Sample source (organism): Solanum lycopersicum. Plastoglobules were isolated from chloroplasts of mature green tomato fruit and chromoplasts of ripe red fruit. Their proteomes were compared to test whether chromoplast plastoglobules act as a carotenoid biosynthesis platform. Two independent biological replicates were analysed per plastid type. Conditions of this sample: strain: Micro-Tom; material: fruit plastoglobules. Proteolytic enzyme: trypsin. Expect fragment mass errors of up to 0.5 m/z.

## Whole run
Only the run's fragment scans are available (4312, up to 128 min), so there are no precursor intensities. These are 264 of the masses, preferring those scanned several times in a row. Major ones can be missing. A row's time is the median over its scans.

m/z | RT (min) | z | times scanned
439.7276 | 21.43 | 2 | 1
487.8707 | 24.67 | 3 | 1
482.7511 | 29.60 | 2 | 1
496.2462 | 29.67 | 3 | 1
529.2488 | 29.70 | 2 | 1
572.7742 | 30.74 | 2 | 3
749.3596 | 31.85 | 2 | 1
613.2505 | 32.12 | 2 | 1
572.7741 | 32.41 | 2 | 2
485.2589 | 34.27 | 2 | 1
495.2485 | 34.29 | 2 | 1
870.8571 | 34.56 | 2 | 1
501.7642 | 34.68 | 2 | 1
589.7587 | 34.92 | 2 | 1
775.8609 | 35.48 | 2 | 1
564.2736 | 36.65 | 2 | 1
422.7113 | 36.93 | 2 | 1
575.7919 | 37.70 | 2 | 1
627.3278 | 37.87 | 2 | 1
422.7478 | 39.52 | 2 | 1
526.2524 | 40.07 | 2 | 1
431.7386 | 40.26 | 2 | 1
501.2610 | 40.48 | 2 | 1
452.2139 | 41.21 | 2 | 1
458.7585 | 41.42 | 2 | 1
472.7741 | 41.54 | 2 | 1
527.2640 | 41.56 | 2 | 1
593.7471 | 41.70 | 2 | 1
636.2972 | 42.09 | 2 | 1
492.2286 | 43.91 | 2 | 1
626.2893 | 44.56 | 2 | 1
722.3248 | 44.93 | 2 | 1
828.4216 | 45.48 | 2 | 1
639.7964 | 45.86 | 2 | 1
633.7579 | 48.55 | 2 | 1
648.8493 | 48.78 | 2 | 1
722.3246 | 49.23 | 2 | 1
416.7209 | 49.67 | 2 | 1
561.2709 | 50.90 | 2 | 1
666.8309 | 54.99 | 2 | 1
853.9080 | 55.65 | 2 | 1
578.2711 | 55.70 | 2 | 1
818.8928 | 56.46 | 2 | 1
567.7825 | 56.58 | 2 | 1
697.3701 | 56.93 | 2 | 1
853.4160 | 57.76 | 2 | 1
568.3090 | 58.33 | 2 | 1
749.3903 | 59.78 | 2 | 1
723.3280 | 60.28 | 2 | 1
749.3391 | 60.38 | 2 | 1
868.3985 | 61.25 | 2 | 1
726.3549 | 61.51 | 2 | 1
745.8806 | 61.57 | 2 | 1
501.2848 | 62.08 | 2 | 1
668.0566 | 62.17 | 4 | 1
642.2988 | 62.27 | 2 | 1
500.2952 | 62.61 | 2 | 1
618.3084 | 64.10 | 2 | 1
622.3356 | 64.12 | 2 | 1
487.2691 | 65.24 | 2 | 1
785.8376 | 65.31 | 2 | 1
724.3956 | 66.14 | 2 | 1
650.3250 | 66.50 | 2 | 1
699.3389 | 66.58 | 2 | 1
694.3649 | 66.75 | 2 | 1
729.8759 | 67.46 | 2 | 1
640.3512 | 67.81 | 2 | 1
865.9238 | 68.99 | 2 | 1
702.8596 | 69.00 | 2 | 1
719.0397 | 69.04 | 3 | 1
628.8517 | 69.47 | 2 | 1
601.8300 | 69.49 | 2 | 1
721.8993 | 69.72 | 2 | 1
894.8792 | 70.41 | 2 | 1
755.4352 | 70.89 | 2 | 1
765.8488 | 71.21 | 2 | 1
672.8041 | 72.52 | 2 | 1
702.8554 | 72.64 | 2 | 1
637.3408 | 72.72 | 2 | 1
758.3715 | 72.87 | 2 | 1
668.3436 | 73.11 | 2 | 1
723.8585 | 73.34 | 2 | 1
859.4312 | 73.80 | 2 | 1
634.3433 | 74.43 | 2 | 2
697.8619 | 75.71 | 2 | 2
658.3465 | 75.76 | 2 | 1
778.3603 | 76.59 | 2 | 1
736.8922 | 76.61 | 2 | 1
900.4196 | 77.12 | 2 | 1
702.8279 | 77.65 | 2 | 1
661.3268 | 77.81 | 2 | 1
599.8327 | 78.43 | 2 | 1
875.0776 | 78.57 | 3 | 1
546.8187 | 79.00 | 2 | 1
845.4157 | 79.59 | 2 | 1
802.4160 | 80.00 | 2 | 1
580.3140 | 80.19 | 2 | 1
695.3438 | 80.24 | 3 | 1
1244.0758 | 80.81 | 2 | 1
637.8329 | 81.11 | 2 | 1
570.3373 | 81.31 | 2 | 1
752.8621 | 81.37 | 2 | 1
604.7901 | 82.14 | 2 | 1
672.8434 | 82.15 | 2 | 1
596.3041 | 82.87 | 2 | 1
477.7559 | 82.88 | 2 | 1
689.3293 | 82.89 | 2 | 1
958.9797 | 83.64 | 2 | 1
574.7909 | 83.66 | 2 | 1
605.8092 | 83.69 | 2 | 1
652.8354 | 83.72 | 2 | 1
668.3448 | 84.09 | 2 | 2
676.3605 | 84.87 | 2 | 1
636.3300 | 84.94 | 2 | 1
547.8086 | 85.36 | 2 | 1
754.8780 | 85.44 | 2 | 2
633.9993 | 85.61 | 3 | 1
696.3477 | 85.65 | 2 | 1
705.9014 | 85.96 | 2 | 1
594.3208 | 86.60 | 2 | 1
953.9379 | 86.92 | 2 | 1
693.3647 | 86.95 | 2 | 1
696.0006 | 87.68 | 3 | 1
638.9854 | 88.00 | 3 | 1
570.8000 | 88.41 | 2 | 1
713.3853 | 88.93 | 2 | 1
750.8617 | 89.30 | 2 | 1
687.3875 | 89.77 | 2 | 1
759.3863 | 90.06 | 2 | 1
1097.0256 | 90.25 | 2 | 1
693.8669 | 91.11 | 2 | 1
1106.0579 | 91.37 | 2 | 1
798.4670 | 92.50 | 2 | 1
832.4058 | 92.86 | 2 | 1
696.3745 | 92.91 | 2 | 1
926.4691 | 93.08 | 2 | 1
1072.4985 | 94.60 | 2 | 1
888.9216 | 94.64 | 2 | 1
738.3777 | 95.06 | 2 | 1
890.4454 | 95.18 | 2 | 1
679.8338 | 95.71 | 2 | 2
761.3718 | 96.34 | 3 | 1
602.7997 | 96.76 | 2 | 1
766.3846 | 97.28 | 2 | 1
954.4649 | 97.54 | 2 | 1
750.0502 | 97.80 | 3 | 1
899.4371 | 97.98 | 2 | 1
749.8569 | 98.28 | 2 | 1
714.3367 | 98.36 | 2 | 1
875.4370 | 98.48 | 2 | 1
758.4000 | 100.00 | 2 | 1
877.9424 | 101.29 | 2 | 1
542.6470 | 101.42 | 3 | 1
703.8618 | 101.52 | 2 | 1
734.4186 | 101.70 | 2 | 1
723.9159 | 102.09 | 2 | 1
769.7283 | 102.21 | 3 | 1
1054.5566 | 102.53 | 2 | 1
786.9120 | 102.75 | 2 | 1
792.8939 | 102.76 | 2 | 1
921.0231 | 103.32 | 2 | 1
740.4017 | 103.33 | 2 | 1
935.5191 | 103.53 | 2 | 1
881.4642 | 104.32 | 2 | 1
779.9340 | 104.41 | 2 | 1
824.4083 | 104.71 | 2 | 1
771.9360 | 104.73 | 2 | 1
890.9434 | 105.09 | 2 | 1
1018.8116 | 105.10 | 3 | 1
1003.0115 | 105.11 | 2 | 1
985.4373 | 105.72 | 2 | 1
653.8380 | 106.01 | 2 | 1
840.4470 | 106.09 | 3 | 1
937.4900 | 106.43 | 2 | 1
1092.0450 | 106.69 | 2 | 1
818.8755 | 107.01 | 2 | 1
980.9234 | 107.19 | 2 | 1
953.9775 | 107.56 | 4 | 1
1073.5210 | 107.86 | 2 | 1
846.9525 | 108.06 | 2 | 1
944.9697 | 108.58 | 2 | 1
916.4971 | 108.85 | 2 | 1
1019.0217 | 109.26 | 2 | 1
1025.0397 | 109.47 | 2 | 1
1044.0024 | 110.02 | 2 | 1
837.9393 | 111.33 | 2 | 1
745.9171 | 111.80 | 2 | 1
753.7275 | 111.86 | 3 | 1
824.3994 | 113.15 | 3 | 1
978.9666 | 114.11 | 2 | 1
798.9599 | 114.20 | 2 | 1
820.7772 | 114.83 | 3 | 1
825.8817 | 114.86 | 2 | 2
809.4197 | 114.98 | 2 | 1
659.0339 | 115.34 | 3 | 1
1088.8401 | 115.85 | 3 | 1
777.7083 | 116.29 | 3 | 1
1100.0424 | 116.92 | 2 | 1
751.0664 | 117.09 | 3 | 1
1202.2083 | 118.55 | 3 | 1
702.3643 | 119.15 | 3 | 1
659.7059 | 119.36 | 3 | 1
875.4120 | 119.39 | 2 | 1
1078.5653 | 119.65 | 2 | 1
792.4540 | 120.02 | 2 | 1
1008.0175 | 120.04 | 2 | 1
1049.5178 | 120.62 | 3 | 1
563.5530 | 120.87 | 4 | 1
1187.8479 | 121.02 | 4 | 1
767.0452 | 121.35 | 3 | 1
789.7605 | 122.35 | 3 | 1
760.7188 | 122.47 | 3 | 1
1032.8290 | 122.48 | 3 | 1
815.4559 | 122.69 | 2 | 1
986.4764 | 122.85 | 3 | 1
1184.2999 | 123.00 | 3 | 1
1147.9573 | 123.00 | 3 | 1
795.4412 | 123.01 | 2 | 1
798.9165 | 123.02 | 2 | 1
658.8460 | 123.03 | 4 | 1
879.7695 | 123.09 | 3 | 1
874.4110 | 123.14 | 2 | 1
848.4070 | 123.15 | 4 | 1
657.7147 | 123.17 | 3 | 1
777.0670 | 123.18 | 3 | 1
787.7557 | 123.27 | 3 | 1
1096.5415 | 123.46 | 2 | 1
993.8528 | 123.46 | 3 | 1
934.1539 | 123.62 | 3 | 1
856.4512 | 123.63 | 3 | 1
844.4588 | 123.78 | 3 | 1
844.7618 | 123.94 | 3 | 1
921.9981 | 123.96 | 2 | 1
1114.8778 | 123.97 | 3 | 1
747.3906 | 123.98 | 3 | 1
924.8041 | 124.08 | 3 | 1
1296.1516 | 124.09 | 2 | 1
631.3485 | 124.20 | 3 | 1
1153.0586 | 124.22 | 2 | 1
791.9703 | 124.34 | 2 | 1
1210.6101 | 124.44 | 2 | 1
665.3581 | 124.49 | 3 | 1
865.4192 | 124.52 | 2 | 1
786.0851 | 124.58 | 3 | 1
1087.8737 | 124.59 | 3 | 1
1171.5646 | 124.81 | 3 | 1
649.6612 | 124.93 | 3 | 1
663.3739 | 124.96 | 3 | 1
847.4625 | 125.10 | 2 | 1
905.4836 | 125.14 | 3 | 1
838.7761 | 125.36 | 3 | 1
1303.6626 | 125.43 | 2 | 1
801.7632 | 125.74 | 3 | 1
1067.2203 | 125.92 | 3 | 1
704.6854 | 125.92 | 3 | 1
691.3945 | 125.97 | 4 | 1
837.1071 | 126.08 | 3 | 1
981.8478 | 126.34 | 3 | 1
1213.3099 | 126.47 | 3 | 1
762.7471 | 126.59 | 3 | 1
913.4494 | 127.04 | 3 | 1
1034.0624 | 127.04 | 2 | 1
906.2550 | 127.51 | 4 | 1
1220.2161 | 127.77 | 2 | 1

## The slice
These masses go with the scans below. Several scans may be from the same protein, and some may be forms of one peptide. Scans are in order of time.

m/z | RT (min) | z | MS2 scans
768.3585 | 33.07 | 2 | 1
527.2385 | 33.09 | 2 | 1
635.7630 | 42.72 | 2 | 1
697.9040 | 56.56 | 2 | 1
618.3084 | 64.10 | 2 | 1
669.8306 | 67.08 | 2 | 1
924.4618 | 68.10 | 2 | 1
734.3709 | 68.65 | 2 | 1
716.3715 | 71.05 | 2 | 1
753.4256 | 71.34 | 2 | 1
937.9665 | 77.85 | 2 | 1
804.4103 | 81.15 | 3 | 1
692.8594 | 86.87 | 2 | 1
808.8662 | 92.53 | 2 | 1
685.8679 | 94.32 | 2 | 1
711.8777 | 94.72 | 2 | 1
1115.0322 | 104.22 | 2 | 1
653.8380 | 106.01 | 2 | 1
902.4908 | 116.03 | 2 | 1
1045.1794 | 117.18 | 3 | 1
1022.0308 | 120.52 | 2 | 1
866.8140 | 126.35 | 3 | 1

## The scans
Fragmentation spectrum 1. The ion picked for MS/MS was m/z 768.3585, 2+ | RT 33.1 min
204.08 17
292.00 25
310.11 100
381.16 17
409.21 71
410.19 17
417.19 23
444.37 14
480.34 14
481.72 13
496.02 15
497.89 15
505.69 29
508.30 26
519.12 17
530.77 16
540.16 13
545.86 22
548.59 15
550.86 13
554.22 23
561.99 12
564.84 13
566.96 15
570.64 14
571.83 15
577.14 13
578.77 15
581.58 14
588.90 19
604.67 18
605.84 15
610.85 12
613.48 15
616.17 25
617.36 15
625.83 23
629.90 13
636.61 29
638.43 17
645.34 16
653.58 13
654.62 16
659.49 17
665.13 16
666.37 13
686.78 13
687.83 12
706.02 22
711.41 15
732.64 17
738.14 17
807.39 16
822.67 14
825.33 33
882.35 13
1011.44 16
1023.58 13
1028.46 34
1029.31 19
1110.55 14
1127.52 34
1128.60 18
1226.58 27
What each peak is: 204.08 [y2+ +GK] | 417.19 [y4+ +NV] | 554.22 [y5+ +H] | 1028.46 [y9+] | 1127.52 [y10+ +V] | 1226.58 [y11+ +V] | 310.11 [b3+ +GDH] | 409.21 [b4+ +V] | 508.30 [b5+ +V] | 1011.44 [y9-NH3+] | 292.00 [b3-H2O+] | 381.16 [a4+] | 825.33 [a8+] | 410.19 [b4+ 13C] | 1029.31 [y9+ 13C] | 1128.60 [y10+ 13C]
Matches:
* GDHVVSEEEHNVGK [almost certain]
From: PR10 protein (K4CWC4)

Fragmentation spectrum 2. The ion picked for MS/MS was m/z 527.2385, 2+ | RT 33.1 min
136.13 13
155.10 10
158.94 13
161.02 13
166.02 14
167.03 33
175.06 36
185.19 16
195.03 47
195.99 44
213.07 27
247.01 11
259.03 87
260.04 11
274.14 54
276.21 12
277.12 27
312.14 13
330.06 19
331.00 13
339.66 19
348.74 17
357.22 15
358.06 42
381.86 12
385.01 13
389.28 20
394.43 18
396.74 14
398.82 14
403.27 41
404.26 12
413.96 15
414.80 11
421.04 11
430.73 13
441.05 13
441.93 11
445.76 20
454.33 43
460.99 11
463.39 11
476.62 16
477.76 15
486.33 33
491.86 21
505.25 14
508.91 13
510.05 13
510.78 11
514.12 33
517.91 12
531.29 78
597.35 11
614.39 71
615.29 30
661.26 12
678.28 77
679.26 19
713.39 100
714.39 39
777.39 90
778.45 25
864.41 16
What each peak is: 175.06 [y1+ +R] | 274.14 [y2+ +V] | 403.27 [y3+ +E] | 531.29 [y4+ +Q] | 678.28 [y5+ +M[Oxidation]] | 339.66 [y5++] | 777.39 [y6+ +V] | 389.28 [y6++] | 277.12 [b2+ +EM[Oxidation]] | 661.26 [y5-NH3+] | 259.03 [b2-H2O+] | 358.06 [b3-H2O+] | 505.25 [b4-H2O+] | 404.26 [y3+ 13C] | 679.26 [y5+ 13C] | 778.45 [y6+ 13C]
Matches:
* EM[Oxidation]VM[Oxidation]QEVR [almost certain]
From: Clp R domain-containing protein (LOC101254583, A0A3Q7FQU3)

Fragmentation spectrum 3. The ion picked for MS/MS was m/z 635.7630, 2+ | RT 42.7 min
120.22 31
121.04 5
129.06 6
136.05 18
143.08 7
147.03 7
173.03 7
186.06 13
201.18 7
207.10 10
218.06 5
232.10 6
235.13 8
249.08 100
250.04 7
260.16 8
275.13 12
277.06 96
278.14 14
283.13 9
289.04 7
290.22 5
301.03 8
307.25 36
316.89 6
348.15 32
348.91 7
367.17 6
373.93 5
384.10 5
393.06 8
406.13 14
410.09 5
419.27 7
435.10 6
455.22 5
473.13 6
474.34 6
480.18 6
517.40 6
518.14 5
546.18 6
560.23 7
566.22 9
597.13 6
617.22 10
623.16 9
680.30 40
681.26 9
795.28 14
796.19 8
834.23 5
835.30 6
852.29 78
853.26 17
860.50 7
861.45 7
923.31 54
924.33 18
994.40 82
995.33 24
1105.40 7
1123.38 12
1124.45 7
What each peak is: 147.03 [y1+ +K] | 307.25 [y2+ +C[Carbamidomethyl]] | 406.13 [y3+ +V] | 566.22 [y4+ +C[Carbamidomethyl]] | 623.16 [y5+ +G] | 680.30 [y6+ +G] | 795.28 [y7+ +D] | 852.29 [y8+ +G] | 923.31 [y9+ +A] | 994.40 [y10+ +A] | 1123.38 [y11+ +E] | 277.06 [b2+ +FE] | 348.15 [b3+ +A] | 419.27 [b4+ +A] | 129.06 [y1-H2O+] | 289.04 [y2-H2O+] | 834.23 [y8-H2O+] | 835.30 [y8-NH3+] | 1105.40 [y11-H2O+] | 249.08 [a2+] | 681.26 [y6+ 13C] | 796.19 [y7+ 13C] | 853.26 [y8+ 13C] | 924.33 [y9+ 13C] | 995.33 [y10+ 13C]
Matches:
* FEAAGDGGC[Carbamidomethyl]VC[Carbamidomethyl]K [almost certain]
From: PR10 protein (K4CWC4)

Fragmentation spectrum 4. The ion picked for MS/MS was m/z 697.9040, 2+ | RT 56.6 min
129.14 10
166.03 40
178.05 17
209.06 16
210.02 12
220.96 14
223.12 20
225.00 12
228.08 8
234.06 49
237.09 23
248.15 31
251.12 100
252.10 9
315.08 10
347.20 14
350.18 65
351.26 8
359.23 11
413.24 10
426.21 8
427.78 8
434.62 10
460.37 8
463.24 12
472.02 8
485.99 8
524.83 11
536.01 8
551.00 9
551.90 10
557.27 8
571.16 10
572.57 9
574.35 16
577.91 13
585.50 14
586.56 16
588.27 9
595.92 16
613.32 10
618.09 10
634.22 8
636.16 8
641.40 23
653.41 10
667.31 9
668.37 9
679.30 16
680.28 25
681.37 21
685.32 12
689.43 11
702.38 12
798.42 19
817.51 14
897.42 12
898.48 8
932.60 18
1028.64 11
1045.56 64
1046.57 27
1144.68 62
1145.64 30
What each peak is: 248.15 [y2+ +TK] | 347.20 [y3+ +V] | 460.37 [y4+ +L] | 574.35 [y5+ +N] | 702.38 [y6+ +K] | 817.51 [y7+ +D] | 932.60 [y8+ +D] | 1045.56 [y9+ +I] | 1144.68 [y10+ +V] | 641.40 [y11++ +H] | 251.12 [b2+ +IH] | 350.18 [b3+ +V] | 463.24 [b4+ +I] | 129.14 [y1-H2O+] | 223.12 [a2+] | 351.26 [b3+ 13C] | 1046.57 [y9+ 13C] | 1145.64 [y10+ 13C]
Matches:
* IHVIDDKNLVTK [almost certain]
From: PR10 protein (K4CWC4)

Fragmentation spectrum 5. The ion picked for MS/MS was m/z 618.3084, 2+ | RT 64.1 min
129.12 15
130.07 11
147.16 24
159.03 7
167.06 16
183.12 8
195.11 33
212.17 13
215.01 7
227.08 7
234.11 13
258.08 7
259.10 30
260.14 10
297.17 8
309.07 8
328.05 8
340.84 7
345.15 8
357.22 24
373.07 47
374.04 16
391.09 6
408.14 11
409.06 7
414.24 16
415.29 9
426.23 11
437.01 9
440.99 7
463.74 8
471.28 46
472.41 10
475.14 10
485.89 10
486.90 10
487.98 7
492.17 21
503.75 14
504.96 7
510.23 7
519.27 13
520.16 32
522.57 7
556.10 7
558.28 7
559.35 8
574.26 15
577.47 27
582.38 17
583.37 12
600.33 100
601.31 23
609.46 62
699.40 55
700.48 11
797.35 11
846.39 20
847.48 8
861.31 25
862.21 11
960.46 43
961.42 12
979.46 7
What each peak is: 147.16 [y1+ +K] | 260.14 [y2+ +I] | 357.22 [y3+ +P] | 414.24 [y4+ +G] | 471.28 [y5+ +G] | 600.33 [y6+ +E] | 699.40 [y7+ +V] | 846.39 [y8+ +F] | 960.46 [y9+ +N] | 129.12 [y1-H2O+] | 258.08 [b2-H2O+] | 259.10 [b2-NH3+] | 373.07 [b3-NH3+] | 519.27 [b4-H2O+] | 520.16 [b4-NH3+] | 861.31 [b8-H2O+] | 609.46 [precursor-H2O++] | 374.04 [b3-NH3+ 13C] | 472.41 [y5+ 13C] | 601.31 [y6+ 13C] | 700.48 [y7+ 13C] | 847.48 [y8+ 13C] | 862.21 [b8-H2O+ 13C] | 961.42 [y9+ 13C]
Matches:
* QM[Oxidation]NFVEGGPIK [almost certain]
From: PR10 protein (K4CWC4)

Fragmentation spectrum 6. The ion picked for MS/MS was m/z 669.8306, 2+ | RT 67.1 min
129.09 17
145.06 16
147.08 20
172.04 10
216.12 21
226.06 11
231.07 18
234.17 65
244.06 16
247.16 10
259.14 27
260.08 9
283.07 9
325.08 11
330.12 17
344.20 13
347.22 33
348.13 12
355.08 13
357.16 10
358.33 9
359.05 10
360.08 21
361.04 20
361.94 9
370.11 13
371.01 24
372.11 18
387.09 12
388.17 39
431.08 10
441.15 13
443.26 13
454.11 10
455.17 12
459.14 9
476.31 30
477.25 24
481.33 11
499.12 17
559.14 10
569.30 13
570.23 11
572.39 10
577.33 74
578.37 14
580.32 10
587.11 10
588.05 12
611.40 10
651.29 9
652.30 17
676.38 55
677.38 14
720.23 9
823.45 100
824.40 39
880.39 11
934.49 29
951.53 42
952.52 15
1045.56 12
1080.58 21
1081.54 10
What each peak is: 147.08 [y1+ +K] | 234.17 [y2+ +S] | 347.22 [y3+ +I] | 476.31 [y4+ +E] | 577.33 [y5+ +T] | 676.38 [y6+ +V] | 823.45 [y7+ +F] | 951.53 [y8+ +Q] | 1080.58 [y9+ +E] | 145.06 [b2+ +SG] | 259.14 [b3+ +N] | 388.17 [b4+ +E] | 129.09 [y1-H2O+] | 216.12 [y2-H2O+] | 934.49 [y8-NH3+] | 370.11 [b4-H2O+] | 499.12 [b5-NH3+] | 231.07 [a3+] | 360.08 [a4+] | 578.37 [y5+ 13C] | 677.38 [y6+ 13C] | 824.40 [y7+ 13C] | 952.52 [y8+ 13C] | 1081.54 [y9+ 13C]
Matches:
* SGNEQFVTEISK [almost certain]
From: Dolichyl-diphosphooligosaccharide--protein glycosyltransferase 48 kDa subunit (A0A3Q7EUP1)

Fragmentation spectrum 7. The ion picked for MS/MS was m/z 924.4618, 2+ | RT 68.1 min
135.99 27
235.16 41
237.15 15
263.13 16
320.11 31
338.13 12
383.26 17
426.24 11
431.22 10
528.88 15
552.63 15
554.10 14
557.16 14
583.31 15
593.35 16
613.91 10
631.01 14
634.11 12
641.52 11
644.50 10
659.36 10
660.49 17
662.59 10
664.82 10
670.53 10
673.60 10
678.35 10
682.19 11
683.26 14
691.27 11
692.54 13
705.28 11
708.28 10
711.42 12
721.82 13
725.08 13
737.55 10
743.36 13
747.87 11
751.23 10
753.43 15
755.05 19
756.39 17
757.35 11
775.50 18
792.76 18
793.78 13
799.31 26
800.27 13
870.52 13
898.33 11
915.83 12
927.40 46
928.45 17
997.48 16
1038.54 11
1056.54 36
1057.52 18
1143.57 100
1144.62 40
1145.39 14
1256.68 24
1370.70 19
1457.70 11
What each peak is: 383.26 [y3+ +HVK] | 583.31 [y5+ +SL] | 799.31 [y7+ +SE] | 870.52 [y8+ +A] | 927.40 [y9+ +G] | 1056.54 [y10+ +E] | 528.88 [y10++] | 1143.57 [y11+ +S] | 1256.68 [y12+ +L] | 1370.70 [y13+ +N] | 1457.70 [y14+ +S] | 263.13 [b2+ +YV] | 320.11 [b3+ +G] | 705.28 [b7+] | 1038.54 [y10-H2O+] | 235.16 [a2+] | 800.27 [y7+ 13C] | 928.45 [y9+ 13C] | 1057.52 [y10+ 13C] | 1144.62 [y11+ 13C]
Matches:
* YVGASNLSEGASESLHVK [almost certain]
From: Fructose-bisphosphate aldolase (FBA7, A0A3Q7HX95)

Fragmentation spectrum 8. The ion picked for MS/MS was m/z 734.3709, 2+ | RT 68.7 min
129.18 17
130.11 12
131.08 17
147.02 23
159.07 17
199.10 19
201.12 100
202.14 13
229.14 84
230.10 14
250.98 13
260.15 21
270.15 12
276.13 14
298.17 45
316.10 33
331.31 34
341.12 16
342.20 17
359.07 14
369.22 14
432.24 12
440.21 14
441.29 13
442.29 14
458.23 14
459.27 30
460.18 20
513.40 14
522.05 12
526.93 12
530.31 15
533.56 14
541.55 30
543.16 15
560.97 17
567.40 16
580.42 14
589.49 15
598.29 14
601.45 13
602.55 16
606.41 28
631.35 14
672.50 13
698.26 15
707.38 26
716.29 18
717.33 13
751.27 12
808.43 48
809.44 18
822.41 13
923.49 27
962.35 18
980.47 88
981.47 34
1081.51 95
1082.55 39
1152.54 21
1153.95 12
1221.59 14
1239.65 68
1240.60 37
What each peak is: 147.02 [y1+ +K] | 260.15 [y2+ +L] | 331.31 [y3+ +A] | 459.27 [y4+ +Q] | 606.41 [y5+ +F] | 707.38 [y6+ +T] | 808.43 [y7+ +T] | 923.49 [y8+ +D] | 980.47 [y9+ +G] | 1081.51 [y10+ +T] | 541.55 [y10++] | 1152.54 [y11+ +A] | 1239.65 [y12+ +S] | 229.14 [b2+ +VE] | 316.10 [b3+ +S] | 442.29 [y4-NH3+] | 1221.59 [y12-H2O+] | 298.17 [b3-H2O+] | 369.22 [b4-H2O+] | 201.12 [a2+] | 359.07 [a4+] | 809.44 [y7+ 13C] | 981.47 [y9+ 13C] | 1082.55 [y10+ 13C] | 1240.60 [y12+ 13C]
Matches:
* VESATGDTTFQALK [almost certain]
From: Clp R domain-containing protein (LOC101254583, A0A3Q7FQU3)

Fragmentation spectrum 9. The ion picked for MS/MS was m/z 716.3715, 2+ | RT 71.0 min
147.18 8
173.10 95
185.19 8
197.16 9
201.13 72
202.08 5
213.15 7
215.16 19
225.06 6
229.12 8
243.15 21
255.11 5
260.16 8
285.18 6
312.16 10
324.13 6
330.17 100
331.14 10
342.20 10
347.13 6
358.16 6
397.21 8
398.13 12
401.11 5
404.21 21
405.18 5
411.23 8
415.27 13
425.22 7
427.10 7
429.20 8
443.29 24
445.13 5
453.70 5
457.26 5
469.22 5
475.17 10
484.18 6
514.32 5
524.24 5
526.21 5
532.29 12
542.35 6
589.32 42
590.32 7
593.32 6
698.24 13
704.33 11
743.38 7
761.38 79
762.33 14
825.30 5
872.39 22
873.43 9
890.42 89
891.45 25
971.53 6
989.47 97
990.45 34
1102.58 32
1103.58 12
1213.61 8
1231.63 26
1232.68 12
What each peak is: 147.18 [y1+ +K] | 260.16 [y2+ +I] | 347.13 [y3+ +S] | 404.21 [y4+ +G] | 475.17 [y5+ +A] | 532.29 [y6+ +G] | 589.32 [y7+ +G] | 704.33 [y8+ +D] | 761.38 [y9+ +G] | 890.42 [y10+ +E] | 989.47 [y11+ +V] | 1102.58 [y12+ +I] | 1231.63 [y13+ +E] | 201.13 [b2+ +SI] | 330.17 [b3+ +E] | 443.29 [b4+ +I] | 542.35 [b5+ +V] | 243.15 [y2-NH3+] | 457.26 [y5-H2O+] | 743.38 [y9-H2O+] | 971.53 [y11-H2O+] | 1213.61 [y13-H2O+] | 312.16 [b3-H2O+] | 425.22 [b4-H2O+] | 524.24 [b5-H2O+] | 825.30 [b8-H2O+] | 173.10 [a2+] | 415.27 [a4+] | 872.39 [y10-H2O+ or a9+] | 405.18 [y4+ 13C] | 590.32 [y7+ 13C] | 762.33 [y9+ 13C] | 891.45 [y10+ 13C] | 990.45 [y11+ 13C] | 1103.58 [y12+ 13C] | 1232.68 [y13+ 13C]
Matches:
* SIEIVEGDGGAGSIK [almost certain]
From: PR10 protein (K4CWC4)

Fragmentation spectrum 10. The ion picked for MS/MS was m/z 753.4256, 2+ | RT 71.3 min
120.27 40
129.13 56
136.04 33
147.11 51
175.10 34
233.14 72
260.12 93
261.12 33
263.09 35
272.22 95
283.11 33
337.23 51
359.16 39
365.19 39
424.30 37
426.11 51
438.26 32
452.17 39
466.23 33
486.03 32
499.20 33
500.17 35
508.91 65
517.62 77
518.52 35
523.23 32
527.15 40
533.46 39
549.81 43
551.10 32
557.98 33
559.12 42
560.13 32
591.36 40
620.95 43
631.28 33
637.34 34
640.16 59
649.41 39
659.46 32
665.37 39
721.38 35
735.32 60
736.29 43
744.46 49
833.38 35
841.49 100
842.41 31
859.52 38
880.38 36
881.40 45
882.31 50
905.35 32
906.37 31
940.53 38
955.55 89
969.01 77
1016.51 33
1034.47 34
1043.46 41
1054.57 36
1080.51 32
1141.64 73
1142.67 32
What each peak is: 147.11 [y1+ +K] | 260.12 [y2+ +L] | 359.16 [y3+ +V] | 841.49 [y8+] | 955.55 [y9+ +N] | 1054.57 [y10+ +V] | 1141.64 [y11+ +S] | 365.19 [b4+] | 452.17 [b5+ +S] | 665.37 [b7+ +VN] | 833.38 [b9+ +PA] | 1034.47 [b11+ +NS] | 129.13 [y1-H2O+] | 842.41 [y8+ 13C] | 1142.67 [y11+ 13C]
Matches:
* GIGHSVNPANSLVLK [almost certain]
From: Dolichyl-diphosphooligosaccharide--protein glycosyltransferase 48 kDa subunit (A0A3Q7EUP1)

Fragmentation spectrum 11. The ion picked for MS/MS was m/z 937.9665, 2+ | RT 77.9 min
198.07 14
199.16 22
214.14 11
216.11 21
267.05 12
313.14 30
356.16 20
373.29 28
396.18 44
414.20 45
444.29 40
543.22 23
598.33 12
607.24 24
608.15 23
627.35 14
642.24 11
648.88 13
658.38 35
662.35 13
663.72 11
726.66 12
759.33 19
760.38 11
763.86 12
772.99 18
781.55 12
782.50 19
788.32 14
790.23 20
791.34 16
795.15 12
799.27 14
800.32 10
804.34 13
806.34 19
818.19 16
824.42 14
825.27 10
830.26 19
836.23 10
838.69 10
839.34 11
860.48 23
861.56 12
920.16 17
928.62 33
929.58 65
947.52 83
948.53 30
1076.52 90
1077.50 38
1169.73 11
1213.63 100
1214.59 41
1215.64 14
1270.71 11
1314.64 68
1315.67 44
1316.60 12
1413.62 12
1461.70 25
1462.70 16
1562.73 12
What each peak is: 373.29 [y3+ +PTR] | 444.29 [y4+ +A] | 658.38 [y6+ +TI] | 759.33 [y7+ +T] | 860.48 [y8+ +T] | 947.52 [y9+ +S] | 1076.52 [y10+ +E] | 1213.63 [y11+ +H] | 607.24 [y11++] | 1314.64 [y12+ +T] | 1461.70 [y13+ +F] | 1562.73 [y14+ +T] | 199.16 [b2+ +[Acetyl]-GV] | 313.14 [b3+ +N] | 414.20 [b4+ +T] | 662.35 [b6+ +FT] | 799.27 [b7+ +H] | 356.16 [y3-NH3+] | 598.33 [y11-H2O++] | 396.18 [b4-H2O+] | 543.22 [b5-H2O+] | 1413.62 [b13-H2O+] | 928.62 [precursor-H2O++] | 760.38 [y7+ 13C] | 861.56 [y8+ 13C] | 948.53 [y9+ 13C] | 1077.50 [y10+ 13C] | 1214.59 [y11+ 13C] | 1315.67 [y12+ 13C] | 1462.70 [y13+ 13C]
Matches:
* [Acetyl]-GVNTFTHESTTTIAPTR [almost certain]
From: PR10 protein (K4CWC4)

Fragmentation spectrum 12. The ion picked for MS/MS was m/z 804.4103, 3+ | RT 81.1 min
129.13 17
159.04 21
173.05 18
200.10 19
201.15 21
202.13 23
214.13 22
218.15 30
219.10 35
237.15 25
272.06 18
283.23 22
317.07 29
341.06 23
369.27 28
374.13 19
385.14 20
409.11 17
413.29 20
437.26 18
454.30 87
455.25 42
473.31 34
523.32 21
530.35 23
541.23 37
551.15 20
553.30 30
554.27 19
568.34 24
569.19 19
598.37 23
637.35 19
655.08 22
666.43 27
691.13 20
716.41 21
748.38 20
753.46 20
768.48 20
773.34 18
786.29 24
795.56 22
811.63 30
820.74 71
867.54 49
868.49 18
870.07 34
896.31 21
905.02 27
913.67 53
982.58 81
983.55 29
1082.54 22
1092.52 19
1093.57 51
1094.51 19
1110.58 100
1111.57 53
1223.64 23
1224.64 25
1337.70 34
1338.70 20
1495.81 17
What each peak is: 218.15 [y2+ +AK] | 317.07 [y3+ +V] | 454.30 [y4+ +H] | 553.30 [y5+ +V] | 666.43 [y6+ +L] | 753.46 [y7+ +S] | 867.54 [y8+ +N] | 982.58 [y9+ +D] | 1110.58 [y10+ +Q] | 1223.64 [y11+ +I] | 1337.70 [y12+ +N] | 1495.81 [y14+ +GT] | 748.38 [y14++] | 820.74 [y16++ +GS] | 870.07 [y17++ +V] | 913.67 [y18++ +S] | 173.05 [b2+ +GD] | 272.06 [b3+ +V] | 473.31 [b5+ +NS] | 237.15 [b5++] | 773.34 [b16++] | 129.13 [y1-H2O+] | 200.10 [y2-H2O+] | 201.15 [y2-NH3+] | 437.26 [y4-NH3+] | 1092.52 [y10-H2O+] | 1093.57 [y10-NH3+] | 568.34 [b6-H2O+] | 868.49 [y8+ 13C] | 983.55 [y9+ 13C] | 1094.51 [y10-NH3+ 13C] | 1111.57 [y10+ 13C] | 1338.70 [y12+ 13C]
Matches:
* GDVNSISVGSGTNIQDNSLVHVAK [almost certain]
From: Uncharacterized protein (A0A3Q7GAZ9)

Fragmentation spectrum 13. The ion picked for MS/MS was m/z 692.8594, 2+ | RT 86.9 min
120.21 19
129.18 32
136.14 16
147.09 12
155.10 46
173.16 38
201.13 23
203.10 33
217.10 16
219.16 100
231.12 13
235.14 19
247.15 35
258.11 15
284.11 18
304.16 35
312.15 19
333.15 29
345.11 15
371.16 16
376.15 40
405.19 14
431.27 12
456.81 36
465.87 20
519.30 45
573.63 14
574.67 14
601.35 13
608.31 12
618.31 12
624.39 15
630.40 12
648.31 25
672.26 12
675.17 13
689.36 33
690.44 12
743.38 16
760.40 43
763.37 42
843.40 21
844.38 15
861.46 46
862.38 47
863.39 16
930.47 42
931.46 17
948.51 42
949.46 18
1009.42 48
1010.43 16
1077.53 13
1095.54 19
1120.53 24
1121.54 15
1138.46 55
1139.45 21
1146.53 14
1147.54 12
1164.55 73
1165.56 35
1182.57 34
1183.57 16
What each peak is: 203.10 [y2+ +IA] | 1010.43 [y10+] | 618.31 [b5+] | 689.36 [b6+ +A] | 760.40 [b7+ +A] | 861.46 [b8+ +T] | 431.27 [b8++] | 948.51 [b9+ +S] | 1095.54 [b10+ +F] | 1182.57 [b11+ +S] | 648.31 [b12++ +I] | 258.11 [b2-H2O+] | 601.35 [b5-NH3+] | 672.26 [b6-NH3+] | 743.38 [b7-NH3+] | 843.40 [b8-H2O+] | 930.47 [b9-H2O+] | 1077.53 [b10-H2O+] | 1164.55 [b11-H2O+] | 120.21 [imm F] | 690.44 [b6+ 13C] | 949.46 [b9+ 13C] | 1165.56 [b11-H2O+ 13C] | 1183.57 [b11+ 13C]
Matches:
* KFVENAATSFSIA [almost certain]
From: Oxygen-evolving enhancer protein 2, chloroplastic (PSBP, P29795)

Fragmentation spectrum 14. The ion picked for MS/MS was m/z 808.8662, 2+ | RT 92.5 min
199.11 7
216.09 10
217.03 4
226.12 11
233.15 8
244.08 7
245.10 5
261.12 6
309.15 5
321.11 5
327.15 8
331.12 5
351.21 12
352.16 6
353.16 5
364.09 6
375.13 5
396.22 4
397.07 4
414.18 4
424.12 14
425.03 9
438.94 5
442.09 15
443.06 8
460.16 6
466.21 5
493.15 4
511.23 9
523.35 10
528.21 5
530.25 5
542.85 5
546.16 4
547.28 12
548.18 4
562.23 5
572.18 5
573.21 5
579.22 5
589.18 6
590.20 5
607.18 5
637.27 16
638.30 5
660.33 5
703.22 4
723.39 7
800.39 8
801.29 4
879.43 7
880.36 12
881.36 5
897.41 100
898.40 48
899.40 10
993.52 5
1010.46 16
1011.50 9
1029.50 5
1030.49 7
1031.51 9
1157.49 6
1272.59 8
What each peak is: 351.21 [y3+ +GFK] | 466.21 [y4+ +D] | 523.35 [y5+ +G] | 637.27 [y6+ +N] | 897.41 [y8+ +PY] | 1010.46 [y9+ +L] | 1157.49 [y10+ +F] | 1272.59 [y11+ +D] | 244.08 [b2+ +EN] | 460.16 [b4+ +TD] | 607.18 [b5+ +F] | 879.43 [y8-H2O+] | 880.36 [y8-NH3+] | 993.52 [y9-NH3+] | 226.12 [b2-H2O+] | 327.15 [b3-H2O+] | 442.09 [b4-H2O+] | 589.18 [b5-H2O+] | 703.22 [b6-NH3+] | 216.09 [a2+] | 579.22 [a5+] | 638.30 [y6+ 13C] | 881.36 [y8-NH3+ 13C] | 898.40 [y8+ 13C] | 1011.50 [y9+ 13C]
Matches:
* ENTDFLPYNGDGFK [almost certain]
From: Oxygen-evolving enhancer protein 2, chloroplastic (PSBP, P29795)

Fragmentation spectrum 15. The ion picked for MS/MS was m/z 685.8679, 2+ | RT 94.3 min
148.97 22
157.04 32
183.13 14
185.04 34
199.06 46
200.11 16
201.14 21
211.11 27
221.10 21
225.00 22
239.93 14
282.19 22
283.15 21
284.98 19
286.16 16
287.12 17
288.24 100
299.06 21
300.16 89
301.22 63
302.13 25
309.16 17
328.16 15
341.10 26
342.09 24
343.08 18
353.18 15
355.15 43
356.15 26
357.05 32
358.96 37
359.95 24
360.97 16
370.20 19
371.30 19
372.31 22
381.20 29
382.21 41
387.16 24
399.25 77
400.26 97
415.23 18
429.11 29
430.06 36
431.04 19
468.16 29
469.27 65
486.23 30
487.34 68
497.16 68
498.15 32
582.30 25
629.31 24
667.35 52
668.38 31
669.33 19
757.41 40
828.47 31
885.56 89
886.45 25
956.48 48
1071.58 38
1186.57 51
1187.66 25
What each peak is: 288.24 [y2+ +IR] | 757.41 [y6+] | 828.47 [y7+ +A] | 885.56 [y8+ +G] | 956.48 [y9+ +A] | 1071.58 [y10+ +D] | 1186.57 [y11+ +D] | 185.04 [b2+ +LA] | 300.16 [b3+ +D] | 415.23 [b4+ +D] | 486.23 [b5+ +A] | 282.19 [b3-H2O+] | 468.16 [b5-H2O+] | 387.16 [a4+] | 157.04 [a2+ or y1-H2O+] | 629.31 [y5+ or y12++] | 886.45 [y8+ 13C] | 1187.66 [y11+ 13C]
Matches:
* LADDAGAQLLDIR [almost certain]
From: Rhodanese domain-containing protein (A0A3Q7F5X4)

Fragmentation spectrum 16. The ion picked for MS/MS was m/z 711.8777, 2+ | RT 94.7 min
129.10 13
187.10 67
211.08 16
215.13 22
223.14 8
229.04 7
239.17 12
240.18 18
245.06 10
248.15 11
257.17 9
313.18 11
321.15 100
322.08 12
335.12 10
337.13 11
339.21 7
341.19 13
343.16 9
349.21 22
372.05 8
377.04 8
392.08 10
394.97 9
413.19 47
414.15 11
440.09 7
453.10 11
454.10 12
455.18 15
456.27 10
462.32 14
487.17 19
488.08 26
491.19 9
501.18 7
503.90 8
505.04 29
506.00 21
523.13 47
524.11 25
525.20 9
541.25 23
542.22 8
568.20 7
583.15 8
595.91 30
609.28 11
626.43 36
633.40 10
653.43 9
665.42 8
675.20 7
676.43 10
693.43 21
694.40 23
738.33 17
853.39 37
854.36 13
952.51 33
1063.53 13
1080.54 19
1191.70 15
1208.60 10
What each peak is: 248.15 [y2+ +TK] | 349.21 [y3+ +T] | 462.32 [y4+ +L] | 609.28 [y5+ +F] | 738.33 [y6+ +E] | 853.39 [y7+ +D] | 952.51 [y8+ +V] | 1080.54 [y9+ +Q] | 1208.60 [y10+ +Q] | 215.13 [b2+ +TL] | 343.16 [b3+ +Q] | 129.10 [y1-H2O+] | 1063.53 [y9-NH3+] | 187.10 [a2+] | 854.36 [y7+ 13C]
Matches:
* TLQQVDEFLTTK [almost certain]
From: Rhodanese domain-containing protein (A0A3Q7F5X4)

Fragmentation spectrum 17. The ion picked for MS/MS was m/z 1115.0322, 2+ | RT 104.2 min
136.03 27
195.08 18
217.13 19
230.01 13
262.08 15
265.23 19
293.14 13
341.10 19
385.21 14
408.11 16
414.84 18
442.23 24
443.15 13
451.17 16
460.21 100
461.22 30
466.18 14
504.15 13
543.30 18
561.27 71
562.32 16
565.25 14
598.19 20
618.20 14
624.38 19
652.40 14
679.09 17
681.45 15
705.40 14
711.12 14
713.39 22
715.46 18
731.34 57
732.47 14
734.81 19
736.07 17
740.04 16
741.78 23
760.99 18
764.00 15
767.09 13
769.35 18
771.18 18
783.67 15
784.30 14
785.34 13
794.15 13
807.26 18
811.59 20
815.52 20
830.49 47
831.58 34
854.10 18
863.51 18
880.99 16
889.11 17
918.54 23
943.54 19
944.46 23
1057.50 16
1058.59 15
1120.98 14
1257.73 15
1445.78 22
What each peak is: 262.08 [y2+ +DK] | 460.21 [y4+ +PT] | 561.27 [y5+ +T] | 731.34 [y7+ +AV] | 830.49 [y8+ +V] | 943.54 [y9+ +I] | 1257.73 [y12+ +SNL] | 1445.78 [y14+ +ST] | 293.14 [b2+ +YE] | 408.11 [b3+ +D] | 784.30 [b6+ +NFD] | 442.23 [y4-H2O+] | 543.30 [y5-H2O+] | 713.39 [y7-H2O+] | 504.15 [b4-H2O+] | 265.23 [a2+] | 461.22 [y4+ 13C] | 562.32 [y5+ 13C] | 732.47 [y7+ 13C]
Matches:
* YEDNFDSTSNLIVAVTPTDK [almost certain]
From: Oxygen-evolving enhancer protein 2, chloroplastic (PSBP, P29795)

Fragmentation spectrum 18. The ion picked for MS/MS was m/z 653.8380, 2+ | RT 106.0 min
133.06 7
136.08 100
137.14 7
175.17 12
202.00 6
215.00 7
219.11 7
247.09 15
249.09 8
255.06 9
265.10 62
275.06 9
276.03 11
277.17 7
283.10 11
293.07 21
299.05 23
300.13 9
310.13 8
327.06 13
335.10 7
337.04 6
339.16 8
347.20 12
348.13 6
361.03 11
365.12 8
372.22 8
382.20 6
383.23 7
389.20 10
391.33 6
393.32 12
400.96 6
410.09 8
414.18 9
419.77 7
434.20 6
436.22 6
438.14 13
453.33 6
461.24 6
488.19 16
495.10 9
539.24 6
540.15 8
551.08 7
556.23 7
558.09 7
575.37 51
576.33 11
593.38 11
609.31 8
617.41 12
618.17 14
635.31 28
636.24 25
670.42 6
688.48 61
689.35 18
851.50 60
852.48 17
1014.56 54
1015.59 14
What each peak is: 175.17 [y1+ +R] | 276.03 [y2+ +T] | 389.20 [y3+ +L] | 488.19 [y4+ +V] | 575.37 [y5+ +S] | 688.48 [y6+ +L] | 851.50 [y7+ +Y] | 1014.56 [y8+ +Y] | 293.07 [b2+ +EY] | 372.22 [y3-NH3+] | 670.42 [y6-H2O+] | 275.06 [b2-H2O+] | 438.14 [b3-H2O+] | 265.10 [a2+] | 136.08 [imm Y] | 576.33 [y5+ 13C] | 689.35 [y6+ 13C] | 852.48 [y7+ 13C] | 1015.59 [y8+ 13C]
Matches:
* EYYYLSVLTR [almost certain]
From: Oxygen-evolving enhancer protein 2, chloroplastic (PSBP, P29795)

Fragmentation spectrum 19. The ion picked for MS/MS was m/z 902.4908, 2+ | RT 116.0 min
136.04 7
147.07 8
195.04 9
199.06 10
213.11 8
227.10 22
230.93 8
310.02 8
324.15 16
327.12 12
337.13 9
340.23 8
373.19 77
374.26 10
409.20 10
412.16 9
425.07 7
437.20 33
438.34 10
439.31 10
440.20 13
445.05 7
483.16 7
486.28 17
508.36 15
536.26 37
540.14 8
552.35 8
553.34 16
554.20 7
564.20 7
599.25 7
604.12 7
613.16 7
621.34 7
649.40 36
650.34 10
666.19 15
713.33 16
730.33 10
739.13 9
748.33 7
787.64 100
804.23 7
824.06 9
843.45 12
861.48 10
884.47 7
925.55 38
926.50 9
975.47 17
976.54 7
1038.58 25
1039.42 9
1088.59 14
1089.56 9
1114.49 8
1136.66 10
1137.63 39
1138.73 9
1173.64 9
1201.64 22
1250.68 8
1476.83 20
What each peak is: 147.07 [y1+ +K] | 373.19 [y3+ +PE] | 486.28 [y4+ +L] | 599.25 [y5+ +I] | 713.33 [y6+ +N] | 925.55 [y8+ +PD] | 1038.58 [y9+ +L] | 1137.63 [y10+ +V] | 1250.68 [y11+ +L] | 1476.83 [y13+ +PE] | 739.13 [y13++] | 787.64 [y14++ +P] | 425.07 [b4+] | 554.20 [b5+ +E] | 976.54 [b9+] | 213.11 [b2-H2O+] | 310.02 [b3-H2O+] | 536.26 [b5-H2O+] | 649.40 [b6-H2O+] | 748.33 [b7-H2O+] | 861.48 [b8-H2O+] | 374.26 [y3+ 13C] | 650.34 [b6-H2O+ 13C] | 926.50 [y8+ 13C] | 1039.42 [y9+ 13C] | 1138.73 [y10+ 13C]
Matches:
* ETPPELVLPDNILPEK [almost certain]
From: Uncharacterized protein (A0A3Q7GAZ9)

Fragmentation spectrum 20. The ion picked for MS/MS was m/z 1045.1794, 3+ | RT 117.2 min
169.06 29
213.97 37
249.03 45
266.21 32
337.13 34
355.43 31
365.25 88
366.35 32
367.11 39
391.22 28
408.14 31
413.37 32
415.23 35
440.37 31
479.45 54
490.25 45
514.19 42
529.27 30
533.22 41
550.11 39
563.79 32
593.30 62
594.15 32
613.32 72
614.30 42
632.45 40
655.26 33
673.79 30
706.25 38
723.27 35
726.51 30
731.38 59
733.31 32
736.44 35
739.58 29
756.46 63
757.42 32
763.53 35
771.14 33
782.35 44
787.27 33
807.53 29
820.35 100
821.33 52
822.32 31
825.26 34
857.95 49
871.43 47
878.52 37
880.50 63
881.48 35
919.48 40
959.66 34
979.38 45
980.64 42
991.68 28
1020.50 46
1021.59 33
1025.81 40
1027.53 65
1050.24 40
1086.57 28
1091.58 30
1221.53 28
What each peak is: 408.14 [y3+ +M[Oxidation]NK] | 593.30 [y5+ +NA] | 706.25 [y6+ +L] | 820.35 [y7+ +N] | 919.48 [y8+ +V] | 1020.50 [y9+ +T] | 1091.58 [y10+ +A] | 249.03 [b2+ +TM[Oxidation]] | 514.19 [b5+ +PPA] | 613.32 [b6+ +V] | 880.50 [b9+ +PAV] | 1221.53 [b12-H2O+] | 391.22 [y3-NH3+ or b8++] | 594.15 [y5+ 13C] | 821.33 [y7+ 13C] | 881.48 [b9+ 13C] | 1021.59 [y9+ 13C]
Matches:
* TM[Oxidation]PPAVPAVVFLSGGQSEEEATVNLNAM[Oxidation]NK [highly likely]
From: Fructose-bisphosphate aldolase (FBA7, A0A3Q7HX95)

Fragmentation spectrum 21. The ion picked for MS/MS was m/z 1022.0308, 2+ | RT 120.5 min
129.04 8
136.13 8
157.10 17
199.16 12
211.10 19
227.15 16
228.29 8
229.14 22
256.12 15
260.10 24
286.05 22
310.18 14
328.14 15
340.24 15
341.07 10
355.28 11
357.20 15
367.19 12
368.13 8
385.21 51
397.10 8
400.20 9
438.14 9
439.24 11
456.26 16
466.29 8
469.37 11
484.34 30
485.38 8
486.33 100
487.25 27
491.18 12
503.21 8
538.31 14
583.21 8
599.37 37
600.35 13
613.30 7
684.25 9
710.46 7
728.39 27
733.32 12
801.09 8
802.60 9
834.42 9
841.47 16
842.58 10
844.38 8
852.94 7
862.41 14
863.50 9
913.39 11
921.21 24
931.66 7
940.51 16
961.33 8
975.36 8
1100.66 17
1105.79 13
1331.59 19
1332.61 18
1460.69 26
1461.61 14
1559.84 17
What each peak is: 260.10 [y2+ +LK] | 486.33 [y4+ +PE] | 599.37 [y5+ +L] | 728.39 [y6+ +E] | 841.47 [y7+ +I] | 940.51 [y8+ +V] | 1100.66 [y9+ +C[Carbamidomethyl]] | 1331.59 [y11+ +C[Carbamidomethyl]A] | 1460.69 [y12+ +E] | 1559.84 [y13+ +V] | 157.10 [b2+ +VG] | 256.12 [b3+ +V] | 385.21 [b4+ +E] | 484.34 [b5+ +V] | 583.21 [b6+ +V] | 710.46 [y6-H2O+] | 367.19 [b4-H2O+] | 466.29 [b5-H2O+] | 357.20 [a4+] | 456.26 [a5+] | 844.38 [a8+] | 129.04 [a2+ or y1-H2O+] | 485.38 [b5+ 13C] | 487.25 [y4+ 13C] | 600.35 [y5+ 13C] | 842.58 [y7+ 13C] | 1332.61 [y11+ 13C] | 1461.61 [y12+ 13C]
Matches:
* VGVEVVEC[Carbamidomethyl]AC[Carbamidomethyl]VIELPELK [almost certain]
From: adenine phosphoribosyltransferase (A0A3Q7H1L7)

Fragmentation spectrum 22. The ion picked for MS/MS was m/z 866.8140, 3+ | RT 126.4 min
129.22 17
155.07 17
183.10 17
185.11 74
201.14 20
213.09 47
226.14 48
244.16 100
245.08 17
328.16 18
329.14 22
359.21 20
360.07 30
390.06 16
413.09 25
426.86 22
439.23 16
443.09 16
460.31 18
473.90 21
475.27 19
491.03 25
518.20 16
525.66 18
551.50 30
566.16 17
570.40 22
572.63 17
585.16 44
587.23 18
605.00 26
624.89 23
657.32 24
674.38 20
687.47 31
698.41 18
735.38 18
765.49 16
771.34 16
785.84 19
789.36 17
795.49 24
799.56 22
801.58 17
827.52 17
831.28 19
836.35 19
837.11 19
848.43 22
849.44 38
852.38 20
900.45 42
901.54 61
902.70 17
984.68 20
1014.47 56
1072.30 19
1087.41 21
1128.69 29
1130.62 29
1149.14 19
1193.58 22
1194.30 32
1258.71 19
What each peak is: 244.16 [y2+ +PK] | 359.21 [y3+ +D] | 585.16 [y5+ +LL] | 698.41 [y6+ +L] | 799.56 [y7+ +T] | 900.45 [y8+ +T] | 1128.69 [y10+ +DI] | 901.54 [y16++] | 1014.47 [y18++ +PK] | 1087.41 [y19++ +F] | 1193.58 [y21++ +PD] | 213.09 [b2+ +VI] | 226.14 [y2-H2O+] | 185.11 [a2+]
Matches:
* VIPDFPKPGIMFQDITTLLLDPK [almost certain]
From: adenine phosphoribosyltransferase (A0A3Q7H1L7)

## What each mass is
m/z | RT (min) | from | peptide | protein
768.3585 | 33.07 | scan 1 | GDHVVSEEEHNVGK | PR10 protein (K4CWC4)
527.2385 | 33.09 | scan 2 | EM[Oxidation]VM[Oxidation]QEVR | Clp R domain-containing protein (A0A3Q7FQU3)
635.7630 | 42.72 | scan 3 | FEAAGDGGC[Carbamidomethyl]VC[Carbamidomethyl]K | PR10 protein (K4CWC4)
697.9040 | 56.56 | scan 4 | IHVIDDKNLVTK | PR10 protein (K4CWC4)
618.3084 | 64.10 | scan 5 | QM[Oxidation]NFVEGGPIK | PR10 protein (K4CWC4)
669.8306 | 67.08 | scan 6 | SGNEQFVTEISK | Dolichyl-diphosphooligosaccharide--protein glycosyltransferase 48 kDa subunit (A0A3Q7EUP1)
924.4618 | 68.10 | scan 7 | YVGASNLSEGASESLHVK | FBA7
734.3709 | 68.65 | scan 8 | VESATGDTTFQALK | Clp R domain-containing protein (A0A3Q7FQU3)
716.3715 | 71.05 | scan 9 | SIEIVEGDGGAGSIK | PR10 protein (K4CWC4)
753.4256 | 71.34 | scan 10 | GIGHSVNPANSLVLK | Dolichyl-diphosphooligosaccharide--protein glycosyltransferase 48 kDa subunit (A0A3Q7EUP1)
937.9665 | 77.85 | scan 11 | [Acetyl]-GVNTFTHESTTTIAPTR | PR10 protein (K4CWC4)
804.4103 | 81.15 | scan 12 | GDVNSISVGSGTNIQDNSLVHVAK | Uncharacterized protein (A0A3Q7GAZ9)
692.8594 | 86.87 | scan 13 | KFVENAATSFSIA | PSBP
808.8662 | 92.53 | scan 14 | ENTDFLPYNGDGFK | PSBP
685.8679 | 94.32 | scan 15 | LADDAGAQLLDIR | Rhodanese domain-containing protein (A0A3Q7F5X4)
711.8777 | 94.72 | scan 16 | TLQQVDEFLTTK | Rhodanese domain-containing protein (A0A3Q7F5X4)
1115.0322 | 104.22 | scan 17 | YEDNFDSTSNLIVAVTPTDK | PSBP
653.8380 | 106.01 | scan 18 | EYYYLSVLTR | PSBP
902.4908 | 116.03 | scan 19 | ETPPELVLPDNILPEK | Uncharacterized protein (A0A3Q7GAZ9)
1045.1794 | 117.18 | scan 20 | TM[Oxidation]PPAVPAVVFLSGGQSEEEATVNLNAM[Oxidation]NK | FBA7
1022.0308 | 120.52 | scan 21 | VGVEVVEC[Carbamidomethyl]AC[Carbamidomethyl]VIELPELK | adenine phosphoribosyltransferase (A0A3Q7H1L7)
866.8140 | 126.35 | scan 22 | VIPDFPKPGIMFQDITTLLLDPK | adenine phosphoribosyltransferase (A0A3Q7H1L7)

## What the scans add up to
- Scans 1, 3, 4, 5, 9 and 11: 6 peptides of PR10 protein (K4CWC4). These scans cover residues 2-18, 41-66, 72-83, 105-116 and 125-138 of its 160 residues.
- Scans 2 and 8: 2 peptides of Clp R domain-containing protein (LOC101254583, A0A3Q7FQU3). These scans cover residues 153-166 and 741-748 of its 911 residues.
- Scans 6 and 10: 2 peptides of Dolichyl-diphosphooligosaccharide--protein glycosyltransferase 48 kDa subunit (A0A3Q7EUP1). These scans cover residues 489-503 and 575-586 of its 751 residues.
- Scans 7 and 20: 2 peptides of Fructose-bisphosphate aldolase (FBA7, A0A3Q7HX95). These scans cover residues 254-283 and 337-354 of its 358 residues.
- Scans 12 and 19: 2 peptides of Uncharacterized protein (A0A3Q7GAZ9). These scans cover residues 87-110 and 251-266 of its 273 residues.
- Scans 13, 14, 17 and 18: 4 peptides of Oxygen-evolving enhancer protein 2, chloroplastic (PSBP, P29795). These scans cover residues 86-99, 121-140, 197-206 and 246-258 of its 258 residues.
- Scans 15 and 16: 2 peptides of Rhodanese domain-containing protein (A0A3Q7F5X4). These scans cover residues 139-151 and 323-334 of its 443 residues.
- Scans 21 and 22: 2 peptides of adenine phosphoribosyltransferase (A0A3Q7H1L7). These scans cover residues 106-128 and 234-251 of its 266 residues.